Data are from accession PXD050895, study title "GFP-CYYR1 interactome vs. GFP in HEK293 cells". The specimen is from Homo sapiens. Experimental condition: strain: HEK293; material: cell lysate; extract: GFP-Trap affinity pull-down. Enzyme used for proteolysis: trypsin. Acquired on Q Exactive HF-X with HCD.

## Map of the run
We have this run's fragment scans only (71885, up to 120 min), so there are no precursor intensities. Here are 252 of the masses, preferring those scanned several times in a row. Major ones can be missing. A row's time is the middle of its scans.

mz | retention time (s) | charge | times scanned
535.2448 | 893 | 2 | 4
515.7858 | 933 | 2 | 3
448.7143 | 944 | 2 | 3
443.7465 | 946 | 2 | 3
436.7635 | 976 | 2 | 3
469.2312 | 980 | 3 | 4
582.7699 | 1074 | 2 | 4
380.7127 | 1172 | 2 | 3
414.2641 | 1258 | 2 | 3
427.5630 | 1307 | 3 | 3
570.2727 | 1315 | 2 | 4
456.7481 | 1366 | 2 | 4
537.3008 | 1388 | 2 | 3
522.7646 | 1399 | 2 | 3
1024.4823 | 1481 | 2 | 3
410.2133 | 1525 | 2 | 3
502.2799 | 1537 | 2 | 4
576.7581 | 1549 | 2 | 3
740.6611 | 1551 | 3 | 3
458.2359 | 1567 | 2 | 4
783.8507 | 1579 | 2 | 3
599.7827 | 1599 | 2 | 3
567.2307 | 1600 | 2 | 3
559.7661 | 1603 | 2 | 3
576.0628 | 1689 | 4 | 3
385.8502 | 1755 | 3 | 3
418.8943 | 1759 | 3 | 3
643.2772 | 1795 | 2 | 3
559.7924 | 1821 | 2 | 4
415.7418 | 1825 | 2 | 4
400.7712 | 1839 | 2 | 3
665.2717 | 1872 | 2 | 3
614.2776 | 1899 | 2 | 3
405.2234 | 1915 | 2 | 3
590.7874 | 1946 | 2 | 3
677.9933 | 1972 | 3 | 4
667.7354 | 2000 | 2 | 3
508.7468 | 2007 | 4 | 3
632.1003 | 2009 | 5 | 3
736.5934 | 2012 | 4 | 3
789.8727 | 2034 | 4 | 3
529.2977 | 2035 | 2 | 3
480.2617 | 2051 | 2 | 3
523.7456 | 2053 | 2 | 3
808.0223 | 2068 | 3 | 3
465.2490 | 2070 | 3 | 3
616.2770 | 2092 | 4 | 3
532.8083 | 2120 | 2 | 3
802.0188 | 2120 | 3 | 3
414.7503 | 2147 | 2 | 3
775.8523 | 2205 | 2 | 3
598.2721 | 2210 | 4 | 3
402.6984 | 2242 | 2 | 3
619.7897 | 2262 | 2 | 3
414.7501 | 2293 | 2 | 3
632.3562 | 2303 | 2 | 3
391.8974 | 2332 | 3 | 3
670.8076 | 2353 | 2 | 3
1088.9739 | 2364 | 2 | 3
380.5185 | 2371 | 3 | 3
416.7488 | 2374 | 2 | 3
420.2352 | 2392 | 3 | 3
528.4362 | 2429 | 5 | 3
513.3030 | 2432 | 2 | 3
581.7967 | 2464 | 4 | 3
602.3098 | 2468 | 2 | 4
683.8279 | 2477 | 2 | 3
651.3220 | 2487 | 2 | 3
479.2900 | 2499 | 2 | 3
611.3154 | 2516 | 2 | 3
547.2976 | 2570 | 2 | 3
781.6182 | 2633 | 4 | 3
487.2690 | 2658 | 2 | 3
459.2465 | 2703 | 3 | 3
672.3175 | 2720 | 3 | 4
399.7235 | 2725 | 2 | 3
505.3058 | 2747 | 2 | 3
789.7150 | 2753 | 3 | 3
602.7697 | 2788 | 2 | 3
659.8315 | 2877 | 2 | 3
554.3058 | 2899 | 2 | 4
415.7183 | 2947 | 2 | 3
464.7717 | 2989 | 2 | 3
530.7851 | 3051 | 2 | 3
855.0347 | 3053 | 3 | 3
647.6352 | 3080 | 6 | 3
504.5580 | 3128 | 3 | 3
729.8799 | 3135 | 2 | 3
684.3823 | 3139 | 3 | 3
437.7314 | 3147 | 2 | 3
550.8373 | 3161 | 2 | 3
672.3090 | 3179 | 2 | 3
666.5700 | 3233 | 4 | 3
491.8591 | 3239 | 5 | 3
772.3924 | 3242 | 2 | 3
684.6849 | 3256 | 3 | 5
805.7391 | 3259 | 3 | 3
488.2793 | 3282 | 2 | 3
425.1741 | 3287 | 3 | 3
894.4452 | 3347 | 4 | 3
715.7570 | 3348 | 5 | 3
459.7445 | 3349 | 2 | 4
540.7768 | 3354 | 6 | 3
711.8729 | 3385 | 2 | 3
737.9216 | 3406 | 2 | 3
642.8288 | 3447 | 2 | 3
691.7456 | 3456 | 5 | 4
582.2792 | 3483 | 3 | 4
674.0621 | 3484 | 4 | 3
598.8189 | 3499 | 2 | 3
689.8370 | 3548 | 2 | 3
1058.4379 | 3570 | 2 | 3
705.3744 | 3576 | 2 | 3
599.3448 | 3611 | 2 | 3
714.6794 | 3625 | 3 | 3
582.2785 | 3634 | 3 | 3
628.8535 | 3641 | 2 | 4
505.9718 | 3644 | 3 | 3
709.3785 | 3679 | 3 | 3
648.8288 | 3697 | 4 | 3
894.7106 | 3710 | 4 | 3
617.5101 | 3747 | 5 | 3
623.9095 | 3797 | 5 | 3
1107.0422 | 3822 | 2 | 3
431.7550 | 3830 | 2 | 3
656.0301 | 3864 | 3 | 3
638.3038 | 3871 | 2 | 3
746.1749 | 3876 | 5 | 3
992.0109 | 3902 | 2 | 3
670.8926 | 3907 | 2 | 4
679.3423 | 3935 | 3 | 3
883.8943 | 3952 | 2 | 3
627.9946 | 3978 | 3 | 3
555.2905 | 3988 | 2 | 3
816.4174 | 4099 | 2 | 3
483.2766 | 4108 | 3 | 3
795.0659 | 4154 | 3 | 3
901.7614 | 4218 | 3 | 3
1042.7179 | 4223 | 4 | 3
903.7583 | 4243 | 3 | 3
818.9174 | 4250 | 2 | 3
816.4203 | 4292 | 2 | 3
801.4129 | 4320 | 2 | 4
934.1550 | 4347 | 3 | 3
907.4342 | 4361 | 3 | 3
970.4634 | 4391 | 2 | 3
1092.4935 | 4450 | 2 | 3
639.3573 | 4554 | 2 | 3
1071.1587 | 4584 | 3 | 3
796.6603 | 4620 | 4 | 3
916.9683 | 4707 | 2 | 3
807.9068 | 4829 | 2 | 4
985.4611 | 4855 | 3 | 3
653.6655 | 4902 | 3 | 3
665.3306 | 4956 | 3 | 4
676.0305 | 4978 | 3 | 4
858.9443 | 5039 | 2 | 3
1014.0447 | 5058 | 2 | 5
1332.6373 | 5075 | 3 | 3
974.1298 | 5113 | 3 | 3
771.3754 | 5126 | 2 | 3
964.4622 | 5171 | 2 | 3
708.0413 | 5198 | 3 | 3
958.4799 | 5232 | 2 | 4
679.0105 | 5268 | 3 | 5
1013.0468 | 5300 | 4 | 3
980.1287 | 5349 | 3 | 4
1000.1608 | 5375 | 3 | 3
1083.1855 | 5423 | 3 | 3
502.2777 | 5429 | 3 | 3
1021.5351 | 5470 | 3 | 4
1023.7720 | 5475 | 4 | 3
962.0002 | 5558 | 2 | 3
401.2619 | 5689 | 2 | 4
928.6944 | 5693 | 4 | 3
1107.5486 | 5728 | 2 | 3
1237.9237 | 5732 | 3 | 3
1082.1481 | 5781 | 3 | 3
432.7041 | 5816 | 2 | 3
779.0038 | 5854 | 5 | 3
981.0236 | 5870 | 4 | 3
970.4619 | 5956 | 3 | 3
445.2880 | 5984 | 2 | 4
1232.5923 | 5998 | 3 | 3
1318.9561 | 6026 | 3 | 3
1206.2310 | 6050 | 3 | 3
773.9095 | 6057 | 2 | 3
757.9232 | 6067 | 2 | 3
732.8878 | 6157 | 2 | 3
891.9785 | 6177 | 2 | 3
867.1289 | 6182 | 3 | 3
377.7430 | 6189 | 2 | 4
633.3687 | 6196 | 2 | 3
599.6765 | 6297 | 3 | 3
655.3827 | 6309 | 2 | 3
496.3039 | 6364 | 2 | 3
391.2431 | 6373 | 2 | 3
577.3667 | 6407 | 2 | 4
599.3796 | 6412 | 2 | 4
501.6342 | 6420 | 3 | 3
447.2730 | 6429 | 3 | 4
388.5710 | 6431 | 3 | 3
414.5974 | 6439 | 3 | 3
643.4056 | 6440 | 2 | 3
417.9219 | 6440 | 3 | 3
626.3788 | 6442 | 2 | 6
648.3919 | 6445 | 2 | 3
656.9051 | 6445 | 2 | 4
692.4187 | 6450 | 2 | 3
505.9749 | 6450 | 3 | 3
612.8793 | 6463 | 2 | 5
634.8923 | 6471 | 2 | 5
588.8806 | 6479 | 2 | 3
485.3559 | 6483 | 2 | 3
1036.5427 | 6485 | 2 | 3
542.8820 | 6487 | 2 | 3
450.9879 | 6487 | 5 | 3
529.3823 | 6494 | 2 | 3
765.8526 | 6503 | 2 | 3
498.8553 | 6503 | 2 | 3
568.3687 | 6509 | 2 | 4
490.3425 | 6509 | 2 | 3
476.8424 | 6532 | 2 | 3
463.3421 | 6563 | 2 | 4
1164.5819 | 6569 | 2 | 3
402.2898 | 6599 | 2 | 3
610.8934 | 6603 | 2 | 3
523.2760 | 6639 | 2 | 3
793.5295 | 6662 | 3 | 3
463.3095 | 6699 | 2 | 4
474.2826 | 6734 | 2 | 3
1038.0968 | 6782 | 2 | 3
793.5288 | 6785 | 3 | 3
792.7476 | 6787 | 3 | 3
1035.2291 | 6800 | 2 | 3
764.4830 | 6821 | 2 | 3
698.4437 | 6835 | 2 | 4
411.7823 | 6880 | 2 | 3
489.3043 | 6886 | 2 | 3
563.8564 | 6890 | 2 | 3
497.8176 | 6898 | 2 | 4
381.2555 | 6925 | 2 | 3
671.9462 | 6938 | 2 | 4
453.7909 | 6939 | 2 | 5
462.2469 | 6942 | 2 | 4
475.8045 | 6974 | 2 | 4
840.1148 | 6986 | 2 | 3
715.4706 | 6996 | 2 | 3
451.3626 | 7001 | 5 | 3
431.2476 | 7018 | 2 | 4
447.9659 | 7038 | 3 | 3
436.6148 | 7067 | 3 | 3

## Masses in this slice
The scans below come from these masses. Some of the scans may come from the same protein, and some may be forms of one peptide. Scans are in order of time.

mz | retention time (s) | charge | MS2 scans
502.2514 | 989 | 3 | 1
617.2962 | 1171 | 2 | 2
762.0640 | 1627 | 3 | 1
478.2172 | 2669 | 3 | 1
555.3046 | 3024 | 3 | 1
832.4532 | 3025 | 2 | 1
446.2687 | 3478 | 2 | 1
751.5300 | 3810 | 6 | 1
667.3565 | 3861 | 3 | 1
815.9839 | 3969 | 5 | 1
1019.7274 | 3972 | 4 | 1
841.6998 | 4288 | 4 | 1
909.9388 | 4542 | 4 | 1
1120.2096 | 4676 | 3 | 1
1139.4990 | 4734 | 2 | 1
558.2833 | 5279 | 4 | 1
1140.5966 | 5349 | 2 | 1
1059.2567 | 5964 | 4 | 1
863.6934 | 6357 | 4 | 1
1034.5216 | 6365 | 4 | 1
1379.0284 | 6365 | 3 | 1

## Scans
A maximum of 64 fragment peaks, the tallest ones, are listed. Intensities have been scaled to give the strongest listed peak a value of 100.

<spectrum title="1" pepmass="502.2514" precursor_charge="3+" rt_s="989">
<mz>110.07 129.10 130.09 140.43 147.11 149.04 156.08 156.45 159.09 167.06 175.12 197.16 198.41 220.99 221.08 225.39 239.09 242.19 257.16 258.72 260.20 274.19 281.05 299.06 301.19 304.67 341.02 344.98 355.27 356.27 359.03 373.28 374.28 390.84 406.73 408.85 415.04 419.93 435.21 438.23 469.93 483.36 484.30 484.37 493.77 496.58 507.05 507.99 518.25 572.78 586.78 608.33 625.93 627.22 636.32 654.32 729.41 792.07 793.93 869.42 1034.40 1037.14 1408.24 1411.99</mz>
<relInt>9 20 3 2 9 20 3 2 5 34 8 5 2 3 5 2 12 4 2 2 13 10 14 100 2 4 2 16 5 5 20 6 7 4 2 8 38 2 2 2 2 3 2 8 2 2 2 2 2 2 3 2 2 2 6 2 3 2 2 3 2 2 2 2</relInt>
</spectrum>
Ranking:
  TRGSPHPTSNHWK, highly likely, 90%
Assigned peaks: 147.11 -> y1 | 869.42 -> y7 | 435.21 -> y7^2 | 636.32 -> b6 | 518.25 -> b10^2 | 586.78 -> b11^2 | 129.10 -> y1-H2O | 130.09 -> y1-NH3 | 608.33 -> a6 | 110.07 -> imm(H) | 159.09 -> imm(W)

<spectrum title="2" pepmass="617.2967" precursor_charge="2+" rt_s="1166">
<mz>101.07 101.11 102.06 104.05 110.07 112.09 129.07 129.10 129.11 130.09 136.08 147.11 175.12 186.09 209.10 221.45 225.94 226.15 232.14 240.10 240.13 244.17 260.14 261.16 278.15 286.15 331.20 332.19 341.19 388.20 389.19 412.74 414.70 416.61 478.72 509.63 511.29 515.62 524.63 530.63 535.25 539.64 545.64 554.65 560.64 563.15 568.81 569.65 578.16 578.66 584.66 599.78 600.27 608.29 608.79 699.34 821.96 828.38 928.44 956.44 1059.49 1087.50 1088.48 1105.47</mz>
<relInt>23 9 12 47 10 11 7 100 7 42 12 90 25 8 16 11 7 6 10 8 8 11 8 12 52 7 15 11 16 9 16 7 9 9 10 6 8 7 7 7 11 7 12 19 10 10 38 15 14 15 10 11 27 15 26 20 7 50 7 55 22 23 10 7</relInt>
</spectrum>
Ranking:
  GQREEVEQMK, almost certain, 99%
Assigned peaks: 147.11 -> y1 | 278.15 -> y2 | 535.25 -> y4 | 186.09 -> b2 | 600.27 -> b5 | 699.34 -> b6 | 828.38 -> b7 | 414.70 -> b7^2 | 956.44 -> b8 | 478.72 -> b8^2 | 129.10 -> y1-H2O | 130.09 -> y1-NH3 | 260.14 -> y2-H2O | 388.20 -> y3-H2O | 389.19 -> y3-NH3 | 608.29 -> precursor-H2O^2 | 608.79 -> precursor-NH3^2 | 101.07 -> imm(Q) | 101.11 -> imm(K) | 102.06 -> imm(E) | 104.05 -> imm(M) | 112.09 -> imm(R-NH3) | 129.11 -> imm(R)

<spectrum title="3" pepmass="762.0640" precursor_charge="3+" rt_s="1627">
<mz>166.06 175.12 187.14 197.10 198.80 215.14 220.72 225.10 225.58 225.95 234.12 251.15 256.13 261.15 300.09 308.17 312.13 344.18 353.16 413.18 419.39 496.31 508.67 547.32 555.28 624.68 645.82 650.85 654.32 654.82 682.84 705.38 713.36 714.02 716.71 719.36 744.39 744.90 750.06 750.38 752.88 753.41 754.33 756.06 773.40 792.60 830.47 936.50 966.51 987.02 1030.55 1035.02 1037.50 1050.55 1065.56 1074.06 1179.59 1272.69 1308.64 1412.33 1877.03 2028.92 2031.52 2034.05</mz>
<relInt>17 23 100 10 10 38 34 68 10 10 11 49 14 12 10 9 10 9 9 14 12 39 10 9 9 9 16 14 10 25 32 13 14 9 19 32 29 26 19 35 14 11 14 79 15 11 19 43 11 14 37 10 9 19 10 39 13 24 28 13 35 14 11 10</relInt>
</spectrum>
Ranking:
  HSSTPDHTSTLEPPRLPQRK, highly likely, 90%
Assigned peaks: 496.31 -> y8^2 | 830.47 -> y14^2 | 936.50 -> y16^2 | 987.02 -> y17^2 | 1030.55 -> y18^2 | 1074.06 -> y19^2 | 225.10 -> b2 | 312.13 -> b3 | 413.18 -> b4 | 1065.56 -> y19-NH3^2 | 197.10 -> a2 | 756.06 -> precursor-H2O^3 | 344.18 -> internal-TLE

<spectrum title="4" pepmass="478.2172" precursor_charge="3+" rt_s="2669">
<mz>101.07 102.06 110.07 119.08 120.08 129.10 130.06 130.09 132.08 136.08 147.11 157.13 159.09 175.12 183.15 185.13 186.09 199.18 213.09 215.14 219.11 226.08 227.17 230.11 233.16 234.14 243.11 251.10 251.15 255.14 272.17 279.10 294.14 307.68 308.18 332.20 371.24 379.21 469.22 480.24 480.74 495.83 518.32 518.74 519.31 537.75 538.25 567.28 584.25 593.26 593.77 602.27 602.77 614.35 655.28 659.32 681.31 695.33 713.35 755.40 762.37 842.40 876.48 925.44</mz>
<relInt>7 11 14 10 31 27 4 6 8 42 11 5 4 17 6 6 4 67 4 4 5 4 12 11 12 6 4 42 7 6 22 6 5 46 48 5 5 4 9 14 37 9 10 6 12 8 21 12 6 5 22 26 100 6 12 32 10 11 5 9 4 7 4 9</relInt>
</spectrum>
Ranking:
  DYTQYYDHISK, almost certain, 99%
Assigned peaks: 147.11 -> y1 | 234.14 -> y2 | 762.37 -> y6 | 925.44 -> y7 | 659.32 -> y10^2 | 279.10 -> b2 | 129.10 -> y1-H2O | 130.09 -> y1-NH3 | 518.74 -> y8-NH3^2 | 251.10 -> a2 | 101.07 -> imm(Q) | 110.07 -> imm(H) | 136.08 -> imm(Y)
Probably mixed in: HIMGQNVADYMR, charge 3, m/z 478.89; its peaks: 175.12 -> y1 | 469.22 -> y3 | 584.25 -> y4 | 655.28 -> y5 | 681.31 -> b6

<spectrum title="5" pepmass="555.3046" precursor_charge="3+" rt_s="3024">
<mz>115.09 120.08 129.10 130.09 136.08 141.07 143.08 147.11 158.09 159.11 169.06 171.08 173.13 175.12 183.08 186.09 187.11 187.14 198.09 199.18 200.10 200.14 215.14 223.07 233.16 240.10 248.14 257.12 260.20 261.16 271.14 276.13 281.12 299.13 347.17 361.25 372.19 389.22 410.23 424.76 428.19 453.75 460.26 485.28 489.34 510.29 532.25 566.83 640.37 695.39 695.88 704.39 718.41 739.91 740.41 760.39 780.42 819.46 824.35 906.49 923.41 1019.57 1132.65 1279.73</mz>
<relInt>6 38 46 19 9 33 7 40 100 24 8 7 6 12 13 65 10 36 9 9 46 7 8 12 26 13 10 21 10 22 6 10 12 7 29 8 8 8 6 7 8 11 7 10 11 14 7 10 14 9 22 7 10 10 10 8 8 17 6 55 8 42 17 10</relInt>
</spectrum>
Ranking:
  NAAQFLLSTNDKTIK, almost certain, 99%
Assigned peaks: 147.11 -> y1 | 260.20 -> y2 | 361.25 -> y3 | 489.34 -> y4 | 718.41 -> y6 | 819.46 -> y7 | 410.23 -> y7^2 | 906.49 -> y8 | 453.75 -> y8^2 | 1019.57 -> y9 | 510.29 -> y9^2 | 1132.65 -> y10 | 566.83 -> y10^2 | 1279.73 -> y11 | 640.37 -> y11^2 | 704.39 -> y12^2 | 739.91 -> y13^2 | 186.09 -> b2 | 257.12 -> b3 | 532.25 -> b5 | 129.10 -> y1-H2O | 130.09 -> y1-NH3 | 695.39 -> y12-H2O^2 | 695.88 -> y12-NH3^2 | 169.06 -> b2-NH3 | 240.10 -> b3-NH3 | 740.41 -> b7-H2O | 158.09 -> a2 | 115.09 -> internal-AA-CO | 143.08 -> internal-AA | 187.14 -> internal-TI-CO | 200.10 -> internal-AQ | 215.14 -> internal-TI | 233.16 -> internal-FL-CO | 248.14 -> internal-QF-CO | 261.16 -> internal-FL | 271.14 -> internal-AAQ | 276.13 -> internal-QF | 347.17 -> internal-AQF | 389.22 -> internal-QFL | 460.26 -> internal-AQFL | 120.08 -> imm(F)

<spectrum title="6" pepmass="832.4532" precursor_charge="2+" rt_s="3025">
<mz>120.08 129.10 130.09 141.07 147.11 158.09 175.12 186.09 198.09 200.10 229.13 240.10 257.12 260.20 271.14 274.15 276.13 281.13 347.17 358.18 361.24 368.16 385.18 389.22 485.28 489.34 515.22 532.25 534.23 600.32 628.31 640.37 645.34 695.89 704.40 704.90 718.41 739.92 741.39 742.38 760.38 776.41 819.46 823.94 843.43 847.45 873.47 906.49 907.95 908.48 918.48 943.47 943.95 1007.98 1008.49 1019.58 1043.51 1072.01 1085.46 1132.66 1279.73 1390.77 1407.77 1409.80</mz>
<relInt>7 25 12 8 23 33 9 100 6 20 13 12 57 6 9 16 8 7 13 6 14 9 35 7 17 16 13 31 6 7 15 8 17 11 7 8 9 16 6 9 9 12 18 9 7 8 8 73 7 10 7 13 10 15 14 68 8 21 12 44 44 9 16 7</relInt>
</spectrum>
Same neutral mass as scan 5, in a different charge state and at about the same time. The peaks in common include that scan's y7, y8, y9, y10, y11, y11^2, y12^2 and y13^2.
Ranking:
  NAAQFLLSTNDKTIK, almost certain, 99%
Assigned peaks: 147.11 -> y1 | 260.20 -> y2 | 361.24 -> y3 | 489.34 -> y4 | 718.41 -> y6 | 819.46 -> y7 | 906.49 -> y8 | 1019.58 -> y9 | 1132.66 -> y10 | 1279.73 -> y11 | 640.37 -> y11^2 | 1407.77 -> y12 | 704.40 -> y12^2 | 739.92 -> y13^2 | 186.09 -> b2 | 257.12 -> b3 | 385.18 -> b4 | 532.25 -> b5 | 645.34 -> b6 | 129.10 -> y1-H2O | 130.09 -> y1-NH3 | 1390.77 -> y12-NH3 | 695.89 -> y12-NH3^2 | 240.10 -> b3-NH3 | 368.16 -> b4-NH3 | 515.22 -> b5-NH3 | 628.31 -> b6-NH3 | 741.39 -> b7-NH3 | 1043.51 -> b10-NH3 | 158.09 -> a2 | 229.13 -> a3 | 823.94 -> precursor-NH3^2 | 200.10 -> internal-AQ | 271.14 -> internal-AAQ | 276.13 -> internal-QF | 347.17 -> internal-AQF | 120.08 -> imm(F) | 704.90 -> y12^2 M+1

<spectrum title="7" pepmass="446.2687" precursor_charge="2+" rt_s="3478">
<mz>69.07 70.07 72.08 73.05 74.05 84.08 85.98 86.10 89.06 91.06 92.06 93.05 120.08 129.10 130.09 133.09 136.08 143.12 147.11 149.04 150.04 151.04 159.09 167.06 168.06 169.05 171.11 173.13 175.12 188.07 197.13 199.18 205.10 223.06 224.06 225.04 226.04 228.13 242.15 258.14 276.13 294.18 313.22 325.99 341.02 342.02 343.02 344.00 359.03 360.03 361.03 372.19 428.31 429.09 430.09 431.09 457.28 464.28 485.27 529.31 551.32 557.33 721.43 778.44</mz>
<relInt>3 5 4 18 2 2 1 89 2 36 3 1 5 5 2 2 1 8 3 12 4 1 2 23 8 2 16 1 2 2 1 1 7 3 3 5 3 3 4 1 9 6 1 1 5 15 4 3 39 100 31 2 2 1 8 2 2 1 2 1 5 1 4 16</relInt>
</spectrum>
Ranking:
  IGGISGIFK, almost certain, 99%
Assigned peaks: 147.11 -> y1 | 294.18 -> y2 | 464.28 -> y4 | 551.32 -> y5 | 721.43 -> y7 | 778.44 -> y8 | 171.11 -> b2 | 228.13 -> b3 | 485.27 -> b6 | 129.10 -> y1-H2O | 130.09 -> y1-NH3 | 143.12 -> a2 | 457.28 -> a6 | 258.14 -> internal-GIS | 84.08 -> imm(K-NH3) | 86.10 -> imm(L/I) | 120.08 -> imm(F)

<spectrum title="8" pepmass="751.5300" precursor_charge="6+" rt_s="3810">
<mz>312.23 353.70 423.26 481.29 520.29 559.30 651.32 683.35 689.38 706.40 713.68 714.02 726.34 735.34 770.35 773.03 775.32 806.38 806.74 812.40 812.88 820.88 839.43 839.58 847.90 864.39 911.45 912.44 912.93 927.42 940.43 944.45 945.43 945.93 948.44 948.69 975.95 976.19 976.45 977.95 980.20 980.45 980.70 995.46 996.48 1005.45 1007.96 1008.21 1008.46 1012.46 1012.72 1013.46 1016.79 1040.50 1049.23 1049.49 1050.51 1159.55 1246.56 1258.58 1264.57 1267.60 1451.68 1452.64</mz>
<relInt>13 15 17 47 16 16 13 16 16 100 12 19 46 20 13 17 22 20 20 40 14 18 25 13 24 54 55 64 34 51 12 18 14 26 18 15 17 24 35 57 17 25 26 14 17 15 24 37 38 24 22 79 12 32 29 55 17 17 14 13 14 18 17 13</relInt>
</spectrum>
Ranking:
  VVIFQQEQENKIQSHSRGEYNVYSTFQSHEPEFDYLK, highly likely, 90%
Assigned peaks: 423.26 -> y3 | 911.45 -> y7 | 1040.50 -> y8 | 1264.57 -> y10 | 770.35 -> y12^2 | 820.88 -> y13^2 | 864.39 -> y14^2 | 945.93 -> y15^2 | 995.46 -> y16^2 | 1016.79 -> y25^3 | 312.23 -> b3 | 1159.55 -> y9-H2O | 1246.56 -> y10-H2O | 1451.68 -> y24-H2O^2

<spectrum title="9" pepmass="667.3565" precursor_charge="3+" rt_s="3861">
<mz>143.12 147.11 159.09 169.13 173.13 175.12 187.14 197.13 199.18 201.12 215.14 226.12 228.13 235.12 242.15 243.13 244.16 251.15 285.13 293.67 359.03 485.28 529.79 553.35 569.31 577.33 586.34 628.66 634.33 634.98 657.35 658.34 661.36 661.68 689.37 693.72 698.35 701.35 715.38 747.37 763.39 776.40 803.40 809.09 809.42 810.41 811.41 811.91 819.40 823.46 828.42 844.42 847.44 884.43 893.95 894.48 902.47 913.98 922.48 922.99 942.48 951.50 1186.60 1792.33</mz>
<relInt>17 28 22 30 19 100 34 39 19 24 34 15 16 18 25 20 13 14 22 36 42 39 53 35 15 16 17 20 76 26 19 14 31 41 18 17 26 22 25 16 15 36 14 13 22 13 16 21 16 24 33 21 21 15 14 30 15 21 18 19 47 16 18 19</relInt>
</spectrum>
Ranking:
  VPVFRPMDLMVEASPRR, highly likely, 90%
Assigned peaks: 175.12 -> y1 | 586.34 -> y5 | 293.67 -> y5^2 | 715.38 -> y6 | 529.79 -> y9^2 | 701.35 -> y12^2 | 902.47 -> y15^2 | 197.13 -> b2 | 942.48 -> b8 | 1186.60 -> b10 | 569.31 -> y5-NH3 | 698.35 -> y6-NH3 | 844.42 -> y14-NH3^2 | 893.95 -> y15-NH3^2 | 634.33 -> b11-H2O^2 | 169.13 -> a2 | 661.36 -> precursor-H2O^3 | 661.68 -> precursor-NH3^3

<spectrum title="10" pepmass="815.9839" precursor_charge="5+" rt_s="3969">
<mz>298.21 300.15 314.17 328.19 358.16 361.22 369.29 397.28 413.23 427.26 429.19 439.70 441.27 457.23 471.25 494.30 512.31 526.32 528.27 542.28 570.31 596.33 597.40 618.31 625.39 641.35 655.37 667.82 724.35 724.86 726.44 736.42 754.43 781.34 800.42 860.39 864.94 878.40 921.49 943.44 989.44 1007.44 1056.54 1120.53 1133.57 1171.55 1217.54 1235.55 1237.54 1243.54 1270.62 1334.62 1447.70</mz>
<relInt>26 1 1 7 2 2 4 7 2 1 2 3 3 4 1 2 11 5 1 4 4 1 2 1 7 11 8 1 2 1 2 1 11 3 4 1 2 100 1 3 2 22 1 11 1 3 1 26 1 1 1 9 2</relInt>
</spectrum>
Ranking:
  SMDKEATDSETNSEVSVSSSYLEPLDLTHIHFNQHK, about even, 60%
  anything else, about even, 40%
Assigned peaks: 800.42 -> y13^2 | 864.94 -> y14^2 | 921.49 -> y15^2 | 1133.57 -> y19^2
Probably mixed in: AILVDLEPGTM(ox)DSVR, charge 2, m/z 816.42; its peaks: 298.21 -> b3 | 361.22 -> y3 | 397.28 -> b4 | 512.31 -> b5 | 625.39 -> b6 | 754.43 -> b7 | 878.40 -> y8 | 1007.44 -> y9 | 1120.53 -> y10 | 1235.55 -> y11 | 1334.62 -> y12 | 1447.70 -> y13

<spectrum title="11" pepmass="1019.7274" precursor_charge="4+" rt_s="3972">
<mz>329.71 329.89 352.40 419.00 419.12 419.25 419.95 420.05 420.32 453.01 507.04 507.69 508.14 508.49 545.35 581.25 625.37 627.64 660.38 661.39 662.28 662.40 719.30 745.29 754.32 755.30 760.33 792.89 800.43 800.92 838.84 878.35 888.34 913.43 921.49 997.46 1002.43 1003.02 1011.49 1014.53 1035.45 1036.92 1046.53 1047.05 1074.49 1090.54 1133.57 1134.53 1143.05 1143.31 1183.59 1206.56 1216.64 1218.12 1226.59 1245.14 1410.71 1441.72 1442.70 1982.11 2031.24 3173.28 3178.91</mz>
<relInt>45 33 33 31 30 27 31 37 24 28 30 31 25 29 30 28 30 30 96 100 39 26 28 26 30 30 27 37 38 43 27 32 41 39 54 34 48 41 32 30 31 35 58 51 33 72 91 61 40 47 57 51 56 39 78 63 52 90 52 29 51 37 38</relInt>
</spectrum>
Ranking:
  SMDKEATDSETNSEVSVSSSYLEPLDLTHIHFNQHK, about even, 60%
  anything else, about even, 40%
Assigned peaks: 800.43 -> y13^2 | 921.49 -> y15^2 | 1003.02 -> y16^2 | 1046.53 -> y17^2 | 1133.57 -> y19^2 | 662.28 -> b6 | 878.35 -> b8

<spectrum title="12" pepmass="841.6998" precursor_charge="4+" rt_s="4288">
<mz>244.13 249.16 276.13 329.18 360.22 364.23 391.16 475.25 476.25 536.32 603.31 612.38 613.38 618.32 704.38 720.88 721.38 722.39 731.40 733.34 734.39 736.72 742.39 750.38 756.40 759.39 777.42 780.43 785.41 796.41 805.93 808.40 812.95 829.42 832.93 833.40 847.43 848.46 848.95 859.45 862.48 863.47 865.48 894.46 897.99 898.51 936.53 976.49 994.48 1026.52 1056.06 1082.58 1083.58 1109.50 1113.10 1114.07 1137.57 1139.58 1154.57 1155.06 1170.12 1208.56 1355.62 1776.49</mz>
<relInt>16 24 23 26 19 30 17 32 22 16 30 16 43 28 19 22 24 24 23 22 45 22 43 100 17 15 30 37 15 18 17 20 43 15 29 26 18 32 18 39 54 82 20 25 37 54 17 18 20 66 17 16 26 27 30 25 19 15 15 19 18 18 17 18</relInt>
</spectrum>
Ranking:
  ILHTAWHPKENIIAVATTNNLYIFQDKVN, almost certain, 99%
Assigned peaks: 360.22 -> y3 | 475.25 -> y4 | 603.31 -> y5 | 750.38 -> y6 | 863.47 -> y7 | 1026.52 -> y8 | 785.41 -> y13^2 | 364.23 -> b3 | 536.32 -> b5 | 722.39 -> b6 | 859.45 -> b7 | 720.88 -> b12^2 | 777.42 -> b13^2 | 812.95 -> b14^2 | 862.48 -> b15^2 | 897.99 -> b16^2 | 1056.06 -> b19^2 | 704.38 -> b19^3 | 1113.10 -> b20^2 | 742.39 -> b20^3 | 733.34 -> y6-NH3 | 618.32 -> y10-H2O^2 | 244.13 -> internal-DK | 276.13 -> internal-FQ | 721.38 -> b12^2 M+1

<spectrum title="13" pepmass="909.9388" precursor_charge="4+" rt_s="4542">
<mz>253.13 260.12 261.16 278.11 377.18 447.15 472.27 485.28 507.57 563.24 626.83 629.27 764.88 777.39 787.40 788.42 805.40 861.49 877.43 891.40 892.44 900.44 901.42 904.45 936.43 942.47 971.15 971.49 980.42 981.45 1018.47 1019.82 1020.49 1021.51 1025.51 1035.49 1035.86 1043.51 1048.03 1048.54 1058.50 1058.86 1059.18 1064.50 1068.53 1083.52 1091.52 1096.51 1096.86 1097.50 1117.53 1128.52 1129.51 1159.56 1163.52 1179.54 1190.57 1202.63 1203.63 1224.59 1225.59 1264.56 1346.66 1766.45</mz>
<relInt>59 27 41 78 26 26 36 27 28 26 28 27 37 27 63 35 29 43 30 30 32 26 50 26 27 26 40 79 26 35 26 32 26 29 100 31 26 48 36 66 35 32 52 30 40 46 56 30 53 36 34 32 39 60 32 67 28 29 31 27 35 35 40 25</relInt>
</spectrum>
Ranking:
  GEYNVYSTFQSHEPEFDYLKSLEIEEKINK, about even, 60%
  anything else, about even, 40%
Assigned peaks: 261.16 -> y2 | 971.15 -> y24^3 | 1025.51 -> y25^3 | 563.24 -> b5 | 447.15 -> b4-NH3 | 971.49 -> y24^3 M+1

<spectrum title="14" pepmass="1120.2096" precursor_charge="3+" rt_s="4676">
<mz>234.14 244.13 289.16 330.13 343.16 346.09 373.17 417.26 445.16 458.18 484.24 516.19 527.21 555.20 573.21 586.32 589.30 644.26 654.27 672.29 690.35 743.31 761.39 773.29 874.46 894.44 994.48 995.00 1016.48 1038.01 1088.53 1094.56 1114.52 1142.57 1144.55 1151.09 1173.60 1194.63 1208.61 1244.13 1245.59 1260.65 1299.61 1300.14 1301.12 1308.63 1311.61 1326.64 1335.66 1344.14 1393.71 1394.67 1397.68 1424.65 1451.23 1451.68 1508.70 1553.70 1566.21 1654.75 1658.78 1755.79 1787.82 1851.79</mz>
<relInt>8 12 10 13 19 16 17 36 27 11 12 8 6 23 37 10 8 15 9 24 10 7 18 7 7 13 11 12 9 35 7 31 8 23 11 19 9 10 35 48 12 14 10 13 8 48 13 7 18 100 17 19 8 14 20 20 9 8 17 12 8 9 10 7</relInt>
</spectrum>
Ranking:
  GAVDDDVAEADIISTVEFNHSGELLATGDKGGR, almost certain, 99%
Assigned peaks: 289.16 -> y3 | 417.26 -> y4 | 589.30 -> y6 | 690.35 -> y7 | 761.39 -> y8 | 874.46 -> y9 | 1173.60 -> y12 | 1260.65 -> y13 | 894.44 -> y17^2 | 994.48 -> y19^2 | 1038.01 -> y20^2 | 1094.56 -> y21^2 | 1151.09 -> y22^2 | 1208.61 -> y23^2 | 1244.13 -> y24^2 | 1308.63 -> y25^2 | 1344.14 -> y26^2 | 1393.71 -> y27^2 | 1451.23 -> y28^2 | 1508.70 -> y29^2 | 343.16 -> b4 | 458.18 -> b5 | 573.21 -> b6 | 672.29 -> b7 | 743.31 -> b8 | 1299.61 -> b25^2 | 1142.57 -> y22-NH3^2 | 1300.14 -> y25-NH3^2 | 1335.66 -> y26-NH3^2 | 555.20 -> b6-H2O | 654.27 -> b7-H2O | 1553.70 -> b16-H2O | 1326.64 -> b26-NH3^2 | 1114.52 -> precursor-NH3^3 | 244.13 -> internal-DK | 330.13 -> internal-VDD | 346.09 -> internal-DDD | 445.16 -> internal-VDDD

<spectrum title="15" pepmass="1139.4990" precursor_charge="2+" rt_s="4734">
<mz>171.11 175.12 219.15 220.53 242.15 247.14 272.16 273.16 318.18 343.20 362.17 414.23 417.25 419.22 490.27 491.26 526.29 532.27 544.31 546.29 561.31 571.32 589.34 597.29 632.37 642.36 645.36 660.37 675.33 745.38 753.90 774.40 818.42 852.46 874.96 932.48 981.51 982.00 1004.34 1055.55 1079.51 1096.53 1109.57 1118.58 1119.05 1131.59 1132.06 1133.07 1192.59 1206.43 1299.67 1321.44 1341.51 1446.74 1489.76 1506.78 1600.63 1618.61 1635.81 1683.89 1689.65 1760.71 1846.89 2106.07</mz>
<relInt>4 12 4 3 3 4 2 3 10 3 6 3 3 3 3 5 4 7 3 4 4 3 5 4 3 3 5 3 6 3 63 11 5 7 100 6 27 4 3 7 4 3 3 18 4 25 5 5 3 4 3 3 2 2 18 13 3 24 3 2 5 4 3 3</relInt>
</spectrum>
Ranking: none found

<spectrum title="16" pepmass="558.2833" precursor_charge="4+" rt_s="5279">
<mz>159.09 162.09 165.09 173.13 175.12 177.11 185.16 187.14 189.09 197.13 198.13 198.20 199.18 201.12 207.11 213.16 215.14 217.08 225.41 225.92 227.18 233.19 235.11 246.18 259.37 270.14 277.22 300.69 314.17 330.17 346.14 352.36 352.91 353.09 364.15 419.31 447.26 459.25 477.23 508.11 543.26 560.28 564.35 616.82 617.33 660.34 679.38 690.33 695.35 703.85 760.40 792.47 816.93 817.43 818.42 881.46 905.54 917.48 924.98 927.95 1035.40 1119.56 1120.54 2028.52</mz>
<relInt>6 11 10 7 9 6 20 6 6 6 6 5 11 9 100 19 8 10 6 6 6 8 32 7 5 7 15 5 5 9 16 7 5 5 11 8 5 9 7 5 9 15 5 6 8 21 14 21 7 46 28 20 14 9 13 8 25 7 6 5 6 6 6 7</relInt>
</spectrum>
Ranking:
  SFFSEIISSISDVKFSHSGR, almost certain, 99%
Assigned peaks: 175.12 -> y1 | 543.26 -> y5 | 690.33 -> y6 | 818.42 -> y7 | 917.48 -> y8 | 459.25 -> y8^2 | 1119.56 -> y10 | 560.28 -> y10^2 | 616.82 -> y11^2 | 660.34 -> y12^2 | 703.85 -> y13^2 | 760.40 -> y14^2 | 816.93 -> y15^2 | 881.46 -> y16^2 | 924.98 -> y17^2 | 235.11 -> b2 | 695.35 -> y13-NH3^2 | 207.11 -> a2 | 173.13 -> internal-IS-CO | 189.09 -> internal-SE-CO | 199.18 -> internal-II-CO | 201.12 -> internal-IS | 217.08 -> internal-SE | 227.18 -> internal-II | 330.17 -> internal-SEI | 346.14 -> internal-FSE-H2O | 364.15 -> internal-FSE | 477.23 -> internal-FSEI

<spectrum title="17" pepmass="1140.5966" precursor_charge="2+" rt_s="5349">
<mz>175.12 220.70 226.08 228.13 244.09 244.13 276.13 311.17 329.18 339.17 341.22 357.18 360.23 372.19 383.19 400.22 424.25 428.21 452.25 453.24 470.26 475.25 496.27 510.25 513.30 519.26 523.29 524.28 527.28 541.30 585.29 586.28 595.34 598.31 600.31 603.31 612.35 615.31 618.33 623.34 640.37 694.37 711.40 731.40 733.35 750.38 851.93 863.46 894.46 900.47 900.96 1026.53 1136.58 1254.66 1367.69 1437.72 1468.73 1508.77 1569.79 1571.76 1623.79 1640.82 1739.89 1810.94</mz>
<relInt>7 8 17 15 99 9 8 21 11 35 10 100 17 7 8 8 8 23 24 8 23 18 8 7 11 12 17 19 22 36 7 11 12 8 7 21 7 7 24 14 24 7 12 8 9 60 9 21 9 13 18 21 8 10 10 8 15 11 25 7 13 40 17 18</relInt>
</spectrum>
Relative to scan 12, this peptide measures about 1083.59 Da lighter. The peaks in common include scan 12's y3, y4, y5, y6, y7 and y8.
Ranking:
  ENIIAVATTNNLYIFQDKVN, almost certain, 99%
Assigned peaks: 360.23 -> y3 | 475.25 -> y4 | 603.31 -> y5 | 750.38 -> y6 | 863.46 -> y7 | 1026.53 -> y8 | 1367.69 -> y11 | 1468.73 -> y12 | 1569.79 -> y13 | 1640.82 -> y14 | 1739.89 -> y15 | 1810.94 -> y16 | 244.09 -> b2 | 357.18 -> b3 | 470.26 -> b4 | 541.30 -> b5 | 640.37 -> b6 | 711.40 -> b7 | 585.29 -> y5-H2O | 586.28 -> y5-NH3 | 733.35 -> y6-NH3 | 618.33 -> y10-H2O^2 | 1623.79 -> y14-NH3 | 226.08 -> b2-H2O | 339.17 -> b3-H2O | 452.25 -> b4-H2O | 523.29 -> b5-H2O | 524.28 -> b5-NH3 | 623.34 -> b6-NH3 | 329.18 -> a3 | 513.30 -> a5 | 228.13 -> internal-NI | 276.13 -> internal-FQ | 341.22 -> internal-NII | 372.19 -> internal-QDK | 519.26 -> internal-FQDK

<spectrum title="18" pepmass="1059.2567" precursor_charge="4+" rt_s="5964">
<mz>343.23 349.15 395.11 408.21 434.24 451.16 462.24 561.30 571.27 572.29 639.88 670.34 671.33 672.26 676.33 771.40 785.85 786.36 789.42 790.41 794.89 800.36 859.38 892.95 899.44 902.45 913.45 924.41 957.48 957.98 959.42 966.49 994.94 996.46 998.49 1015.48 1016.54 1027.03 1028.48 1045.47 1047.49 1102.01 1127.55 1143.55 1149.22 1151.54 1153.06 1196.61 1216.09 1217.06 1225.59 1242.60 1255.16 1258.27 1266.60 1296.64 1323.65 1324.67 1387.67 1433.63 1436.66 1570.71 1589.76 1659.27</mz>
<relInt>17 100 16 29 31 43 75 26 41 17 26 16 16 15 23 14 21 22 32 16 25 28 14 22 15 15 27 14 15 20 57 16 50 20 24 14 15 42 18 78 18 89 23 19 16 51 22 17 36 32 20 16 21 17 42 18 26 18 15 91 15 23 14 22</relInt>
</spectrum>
Ranking:
  SFNIVDIKPAN(deam)MEELTEVITAAEFHPNSCNTFVYSSSK, more likely than not, 65%
  SFNIVDIKPANMEELTEVITAAEFHPNSCNTFVYSSSK via the M+1 peak, less likely, 20%
  anything else, less likely, 15%
A deamidated peptide is hard to tell from a heavier isotope of the unmodified one.
Assigned peaks for the first candidate: 408.21 -> y4 | 571.27 -> y5 | 670.34 -> y6 | 1433.63 -> y13 | 1570.71 -> y14 | 785.85 -> y14^2 | 859.38 -> y15^2 | 959.42 -> y17^2 | 994.94 -> y18^2 | 1045.47 -> y19^2 | 1102.01 -> y20^2 | 1151.54 -> y21^2 | 1216.09 -> y22^2 | 1266.60 -> y23^2 | 1387.67 -> y25^2 | 1659.27 -> y30^2 | 1149.22 -> y31^3 | 1258.27 -> y34^3 | 349.15 -> b3 | 462.24 -> b4 | 561.30 -> b5 | 676.33 -> b6 | 789.42 -> b7 | 1589.76 -> b14 | 902.45 -> b16^2 | 1015.48 -> y9-NH3 | 771.40 -> b7-H2O | 786.36 -> b14-H2O^2 | 1323.65 -> b24-H2O^2 | 434.24 -> a4

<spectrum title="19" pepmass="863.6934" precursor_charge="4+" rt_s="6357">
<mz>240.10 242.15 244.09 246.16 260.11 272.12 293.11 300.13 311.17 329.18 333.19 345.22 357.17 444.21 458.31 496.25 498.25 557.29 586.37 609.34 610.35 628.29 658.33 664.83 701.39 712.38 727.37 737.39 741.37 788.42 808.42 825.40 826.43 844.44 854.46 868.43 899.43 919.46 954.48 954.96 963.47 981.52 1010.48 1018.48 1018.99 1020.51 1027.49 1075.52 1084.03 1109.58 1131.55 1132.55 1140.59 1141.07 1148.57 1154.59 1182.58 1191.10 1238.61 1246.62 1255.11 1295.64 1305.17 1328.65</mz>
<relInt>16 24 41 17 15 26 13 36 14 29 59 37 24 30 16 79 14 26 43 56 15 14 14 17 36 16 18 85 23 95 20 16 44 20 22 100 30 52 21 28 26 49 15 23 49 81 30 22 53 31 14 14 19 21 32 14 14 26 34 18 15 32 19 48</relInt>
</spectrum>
Ranking:
  TVQDLTSVVQTLLQQMQDKFQTMSDQIIGR, almost certain, 99%
Assigned peaks: 345.22 -> y3 | 458.31 -> y4 | 586.37 -> y5 | 701.39 -> y6 | 788.42 -> y7 | 919.46 -> y8 | 1020.51 -> y9 | 1148.57 -> y10 | 1295.64 -> y11 | 712.38 -> y12^2 | 899.43 -> y15^2 | 963.47 -> y16^2 | 1027.49 -> y17^2 | 1084.03 -> y18^2 | 1140.59 -> y19^2 | 1191.10 -> y20^2 | 1255.11 -> y21^2 | 329.18 -> b3 | 444.21 -> b4 | 557.29 -> b5 | 658.33 -> b6 | 844.44 -> b8 | 1131.55 -> y10-NH3 | 825.40 -> y14-NH3^2 | 954.96 -> y16-NH3^2 | 1018.48 -> y17-H2O^2 | 1018.99 -> y17-NH3^2 | 1075.52 -> y18-NH3^2 | 1182.58 -> y20-NH3^2 | 1246.62 -> y21-NH3^2 | 311.17 -> b3-H2O | 727.37 -> b7-H2O | 826.43 -> b8-H2O | 1154.59 -> b11-H2O | 242.15 -> internal-LQ | 244.09 -> internal-QD | 260.11 -> internal-QM | 357.17 -> internal-QDL | 1132.55 -> y10-NH3 M+1

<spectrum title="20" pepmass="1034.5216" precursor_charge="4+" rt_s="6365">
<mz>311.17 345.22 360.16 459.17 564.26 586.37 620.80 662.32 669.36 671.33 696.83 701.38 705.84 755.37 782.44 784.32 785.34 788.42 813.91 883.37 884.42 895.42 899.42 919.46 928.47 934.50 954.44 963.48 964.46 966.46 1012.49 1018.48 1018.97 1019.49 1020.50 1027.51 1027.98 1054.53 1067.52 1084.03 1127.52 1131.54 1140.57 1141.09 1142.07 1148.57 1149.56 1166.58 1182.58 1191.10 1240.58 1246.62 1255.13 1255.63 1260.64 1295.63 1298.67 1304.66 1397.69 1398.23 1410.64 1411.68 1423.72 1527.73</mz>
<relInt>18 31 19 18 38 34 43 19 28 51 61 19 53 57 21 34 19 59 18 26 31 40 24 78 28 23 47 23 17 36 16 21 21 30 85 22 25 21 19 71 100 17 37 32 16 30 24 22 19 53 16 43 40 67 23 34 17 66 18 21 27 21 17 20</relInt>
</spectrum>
Relative to scan 19, the neutral mass is about 683.31 Da heavier. Shared peaks include that scan's y11, y15^2, y16^2, y17^2, y18^2, y19^2, y20^2 and y21^2. Moved by the same mass: that scan's b3 to 1012.49 (b9 here), b4 to 1127.52 (b10 here), b8 to 1527.73 (b14 here).
Ranking:
  (ac)-AETDPKTVQDLTSVVQTLLQQMQDKFQTMSDQIIGR, almost certain, 98%
Assigned peaks: 345.22 -> y3 | 586.37 -> y5 | 788.42 -> y7 | 919.46 -> y8 | 1020.50 -> y9 | 1148.57 -> y10 | 1295.63 -> y11 | 1423.72 -> y12 | 899.42 -> y15^2 | 963.48 -> y16^2 | 1027.51 -> y17^2 | 1084.03 -> y18^2 | 1140.57 -> y19^2 | 1191.10 -> y20^2 | 1255.13 -> y21^2 | 1304.66 -> y22^2 | 1397.69 -> y24^2 | 459.17 -> b4 | 1012.49 -> b9 | 1127.52 -> b10 | 564.26 -> b10^2 | 620.80 -> b11^2 | 671.33 -> b12^2 | 1527.73 -> b14 | 813.91 -> b15^2 | 928.47 -> b17^2 | 1131.54 -> y10-NH3 | 954.44 -> y16-H2O^2 | 1018.48 -> y17-H2O^2 | 1018.97 -> y17-NH3^2 | 1182.58 -> y20-NH3^2 | 1246.62 -> y21-NH3^2 | 662.32 -> b12-H2O^2 | 1411.68 -> b13-NH3 | 705.84 -> b13-H2O^2 | 755.37 -> b14-H2O^2 | 669.36 -> internal-PKTVQD | 1255.63 -> y21^2 M+1

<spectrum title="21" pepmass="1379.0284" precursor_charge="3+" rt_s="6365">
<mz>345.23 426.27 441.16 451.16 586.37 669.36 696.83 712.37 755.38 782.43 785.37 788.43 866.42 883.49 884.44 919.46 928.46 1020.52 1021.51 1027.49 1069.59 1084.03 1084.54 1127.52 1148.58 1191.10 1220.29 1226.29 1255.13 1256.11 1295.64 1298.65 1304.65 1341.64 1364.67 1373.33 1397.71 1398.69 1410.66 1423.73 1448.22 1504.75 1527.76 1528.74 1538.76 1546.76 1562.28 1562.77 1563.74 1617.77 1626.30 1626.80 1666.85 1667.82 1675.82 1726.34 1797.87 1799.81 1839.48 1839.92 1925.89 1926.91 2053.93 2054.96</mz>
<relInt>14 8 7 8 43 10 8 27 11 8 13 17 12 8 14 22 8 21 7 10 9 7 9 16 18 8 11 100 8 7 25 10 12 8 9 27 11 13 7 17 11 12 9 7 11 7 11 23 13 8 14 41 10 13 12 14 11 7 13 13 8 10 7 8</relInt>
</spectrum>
The same neutral mass as scan 20, at another charge and at about the same time. Shared peaks include that scan's y11, y12, y17^2, y18^2, y20^2, y21^2, y22^2 and y24^2.
Ranking:
  (ac)-AETDPKTVQDLTSVVQTLLQQMQDKFQTMSDQIIGR, almost certain, 99%
Assigned peaks: 345.23 -> y3 | 586.37 -> y5 | 788.43 -> y7 | 919.46 -> y8 | 1020.52 -> y9 | 1148.58 -> y10 | 1295.64 -> y11 | 1423.73 -> y12 | 712.37 -> y12^2 | 1538.76 -> y13 | 1666.85 -> y14 | 1797.87 -> y15 | 1925.89 -> y16 | 1027.49 -> y17^2 | 1084.03 -> y18^2 | 1191.10 -> y20^2 | 1255.13 -> y21^2 | 1304.65 -> y22^2 | 1397.71 -> y24^2 | 1448.22 -> y25^2 | 1504.75 -> y26^2 | 1562.28 -> y27^2 | 1626.30 -> y28^2 | 785.37 -> b7 | 884.44 -> b8 | 1127.52 -> b10 | 1341.64 -> b12 | 1527.76 -> b14 | 1626.80 -> b15 | 928.46 -> b17^2 | 441.16 -> b4-H2O | 866.42 -> b8-H2O | 1410.66 -> b13-H2O | 755.38 -> b14-H2O^2 | 1373.33 -> precursor-NH3^3 | 426.27 -> internal-PKTV | 1562.77 -> y27^2 M+1 | 1926.91 -> y16 M+1

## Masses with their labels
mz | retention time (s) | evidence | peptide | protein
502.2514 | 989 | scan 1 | TRGSPHPTSNHWK | USP30
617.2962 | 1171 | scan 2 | GQREEVEQMK | HSPBP1
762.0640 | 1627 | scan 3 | HSSTPDHTSTLEPPRLPQRK | WDCP
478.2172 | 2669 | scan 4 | DYTQYYDHISK | CDC123
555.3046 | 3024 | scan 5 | NAAQFLLSTNDKTIK | PPP2R2A
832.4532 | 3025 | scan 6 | NAAQFLLSTNDKTIK | PPP2R2A
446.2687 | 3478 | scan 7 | IGGISGIFK | DBR1
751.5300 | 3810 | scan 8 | VVIFQQEQENKIQSHSRGEYNVYSTFQSHEPEFDYLK | PPP2R2A
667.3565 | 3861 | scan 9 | VPVFRPMDLMVEASPRR | PPP2R2A
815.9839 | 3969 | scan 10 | SMDKEATDSETNSEVSVSSSYLEPLDLTHIHFNQHK (uncertain) | WDCP, if the peptide is right
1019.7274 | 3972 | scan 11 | SMDKEATDSETNSEVSVSSSYLEPLDLTHIHFNQHK (uncertain) | WDCP, if the peptide is right
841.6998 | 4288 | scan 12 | ILHTAWHPKENIIAVATTNNLYIFQDKVN | PPP2R2A
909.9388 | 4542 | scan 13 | GEYNVYSTFQSHEPEFDYLKSLEIEEKINK (uncertain) | PPP2R2A (or a close relative), if the peptide is right
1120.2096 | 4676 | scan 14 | GAVDDDVAEADIISTVEFNHSGELLATGDKGGR | PPP2R2A
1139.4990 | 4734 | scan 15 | unassigned | -
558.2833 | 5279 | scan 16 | SFFSEIISSISDVKFSHSGR | PPP2R2A (or a close relative)
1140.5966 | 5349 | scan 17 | ENIIAVATTNNLYIFQDKVN | PPP2R2A
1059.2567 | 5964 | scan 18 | SFNIVDIKPAN(deam)MEELTEVITAAEFHPNSCNTFVYSSSK (uncertain) | PPP2R2A
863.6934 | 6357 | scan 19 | TVQDLTSVVQTLLQQMQDKFQTMSDQIIGR | HSBP1
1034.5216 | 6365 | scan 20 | (ac)-AETDPKTVQDLTSVVQTLLQQMQDKFQTMSDQIIGR | HSBP1
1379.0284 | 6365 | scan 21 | (ac)-AETDPKTVQDLTSVVQTLLQQMQDKFQTMSDQIIGR | HSBP1

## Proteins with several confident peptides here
- Scans 5, 6, 8, 9, 12, 14, 16, 17 and 18: 8 peptides of Serine/threonine-protein phosphatase 2A 55 kDa regulatory subunit B alpha isoform (PPP2R2A, P63151). These scans cover residues 19-88, 106-120, 154-170, 211-248, 279-298 and 419-447 of its 447 residues. 1 of the peptides could also come from a close relative. Scan 13 may belong here too.
- Scans 19, 20 and 21: 2 peptides of Heat shock factor-binding protein 1 (HSBP1, O75506). These scans cover residues 2-37 of its 76 residues.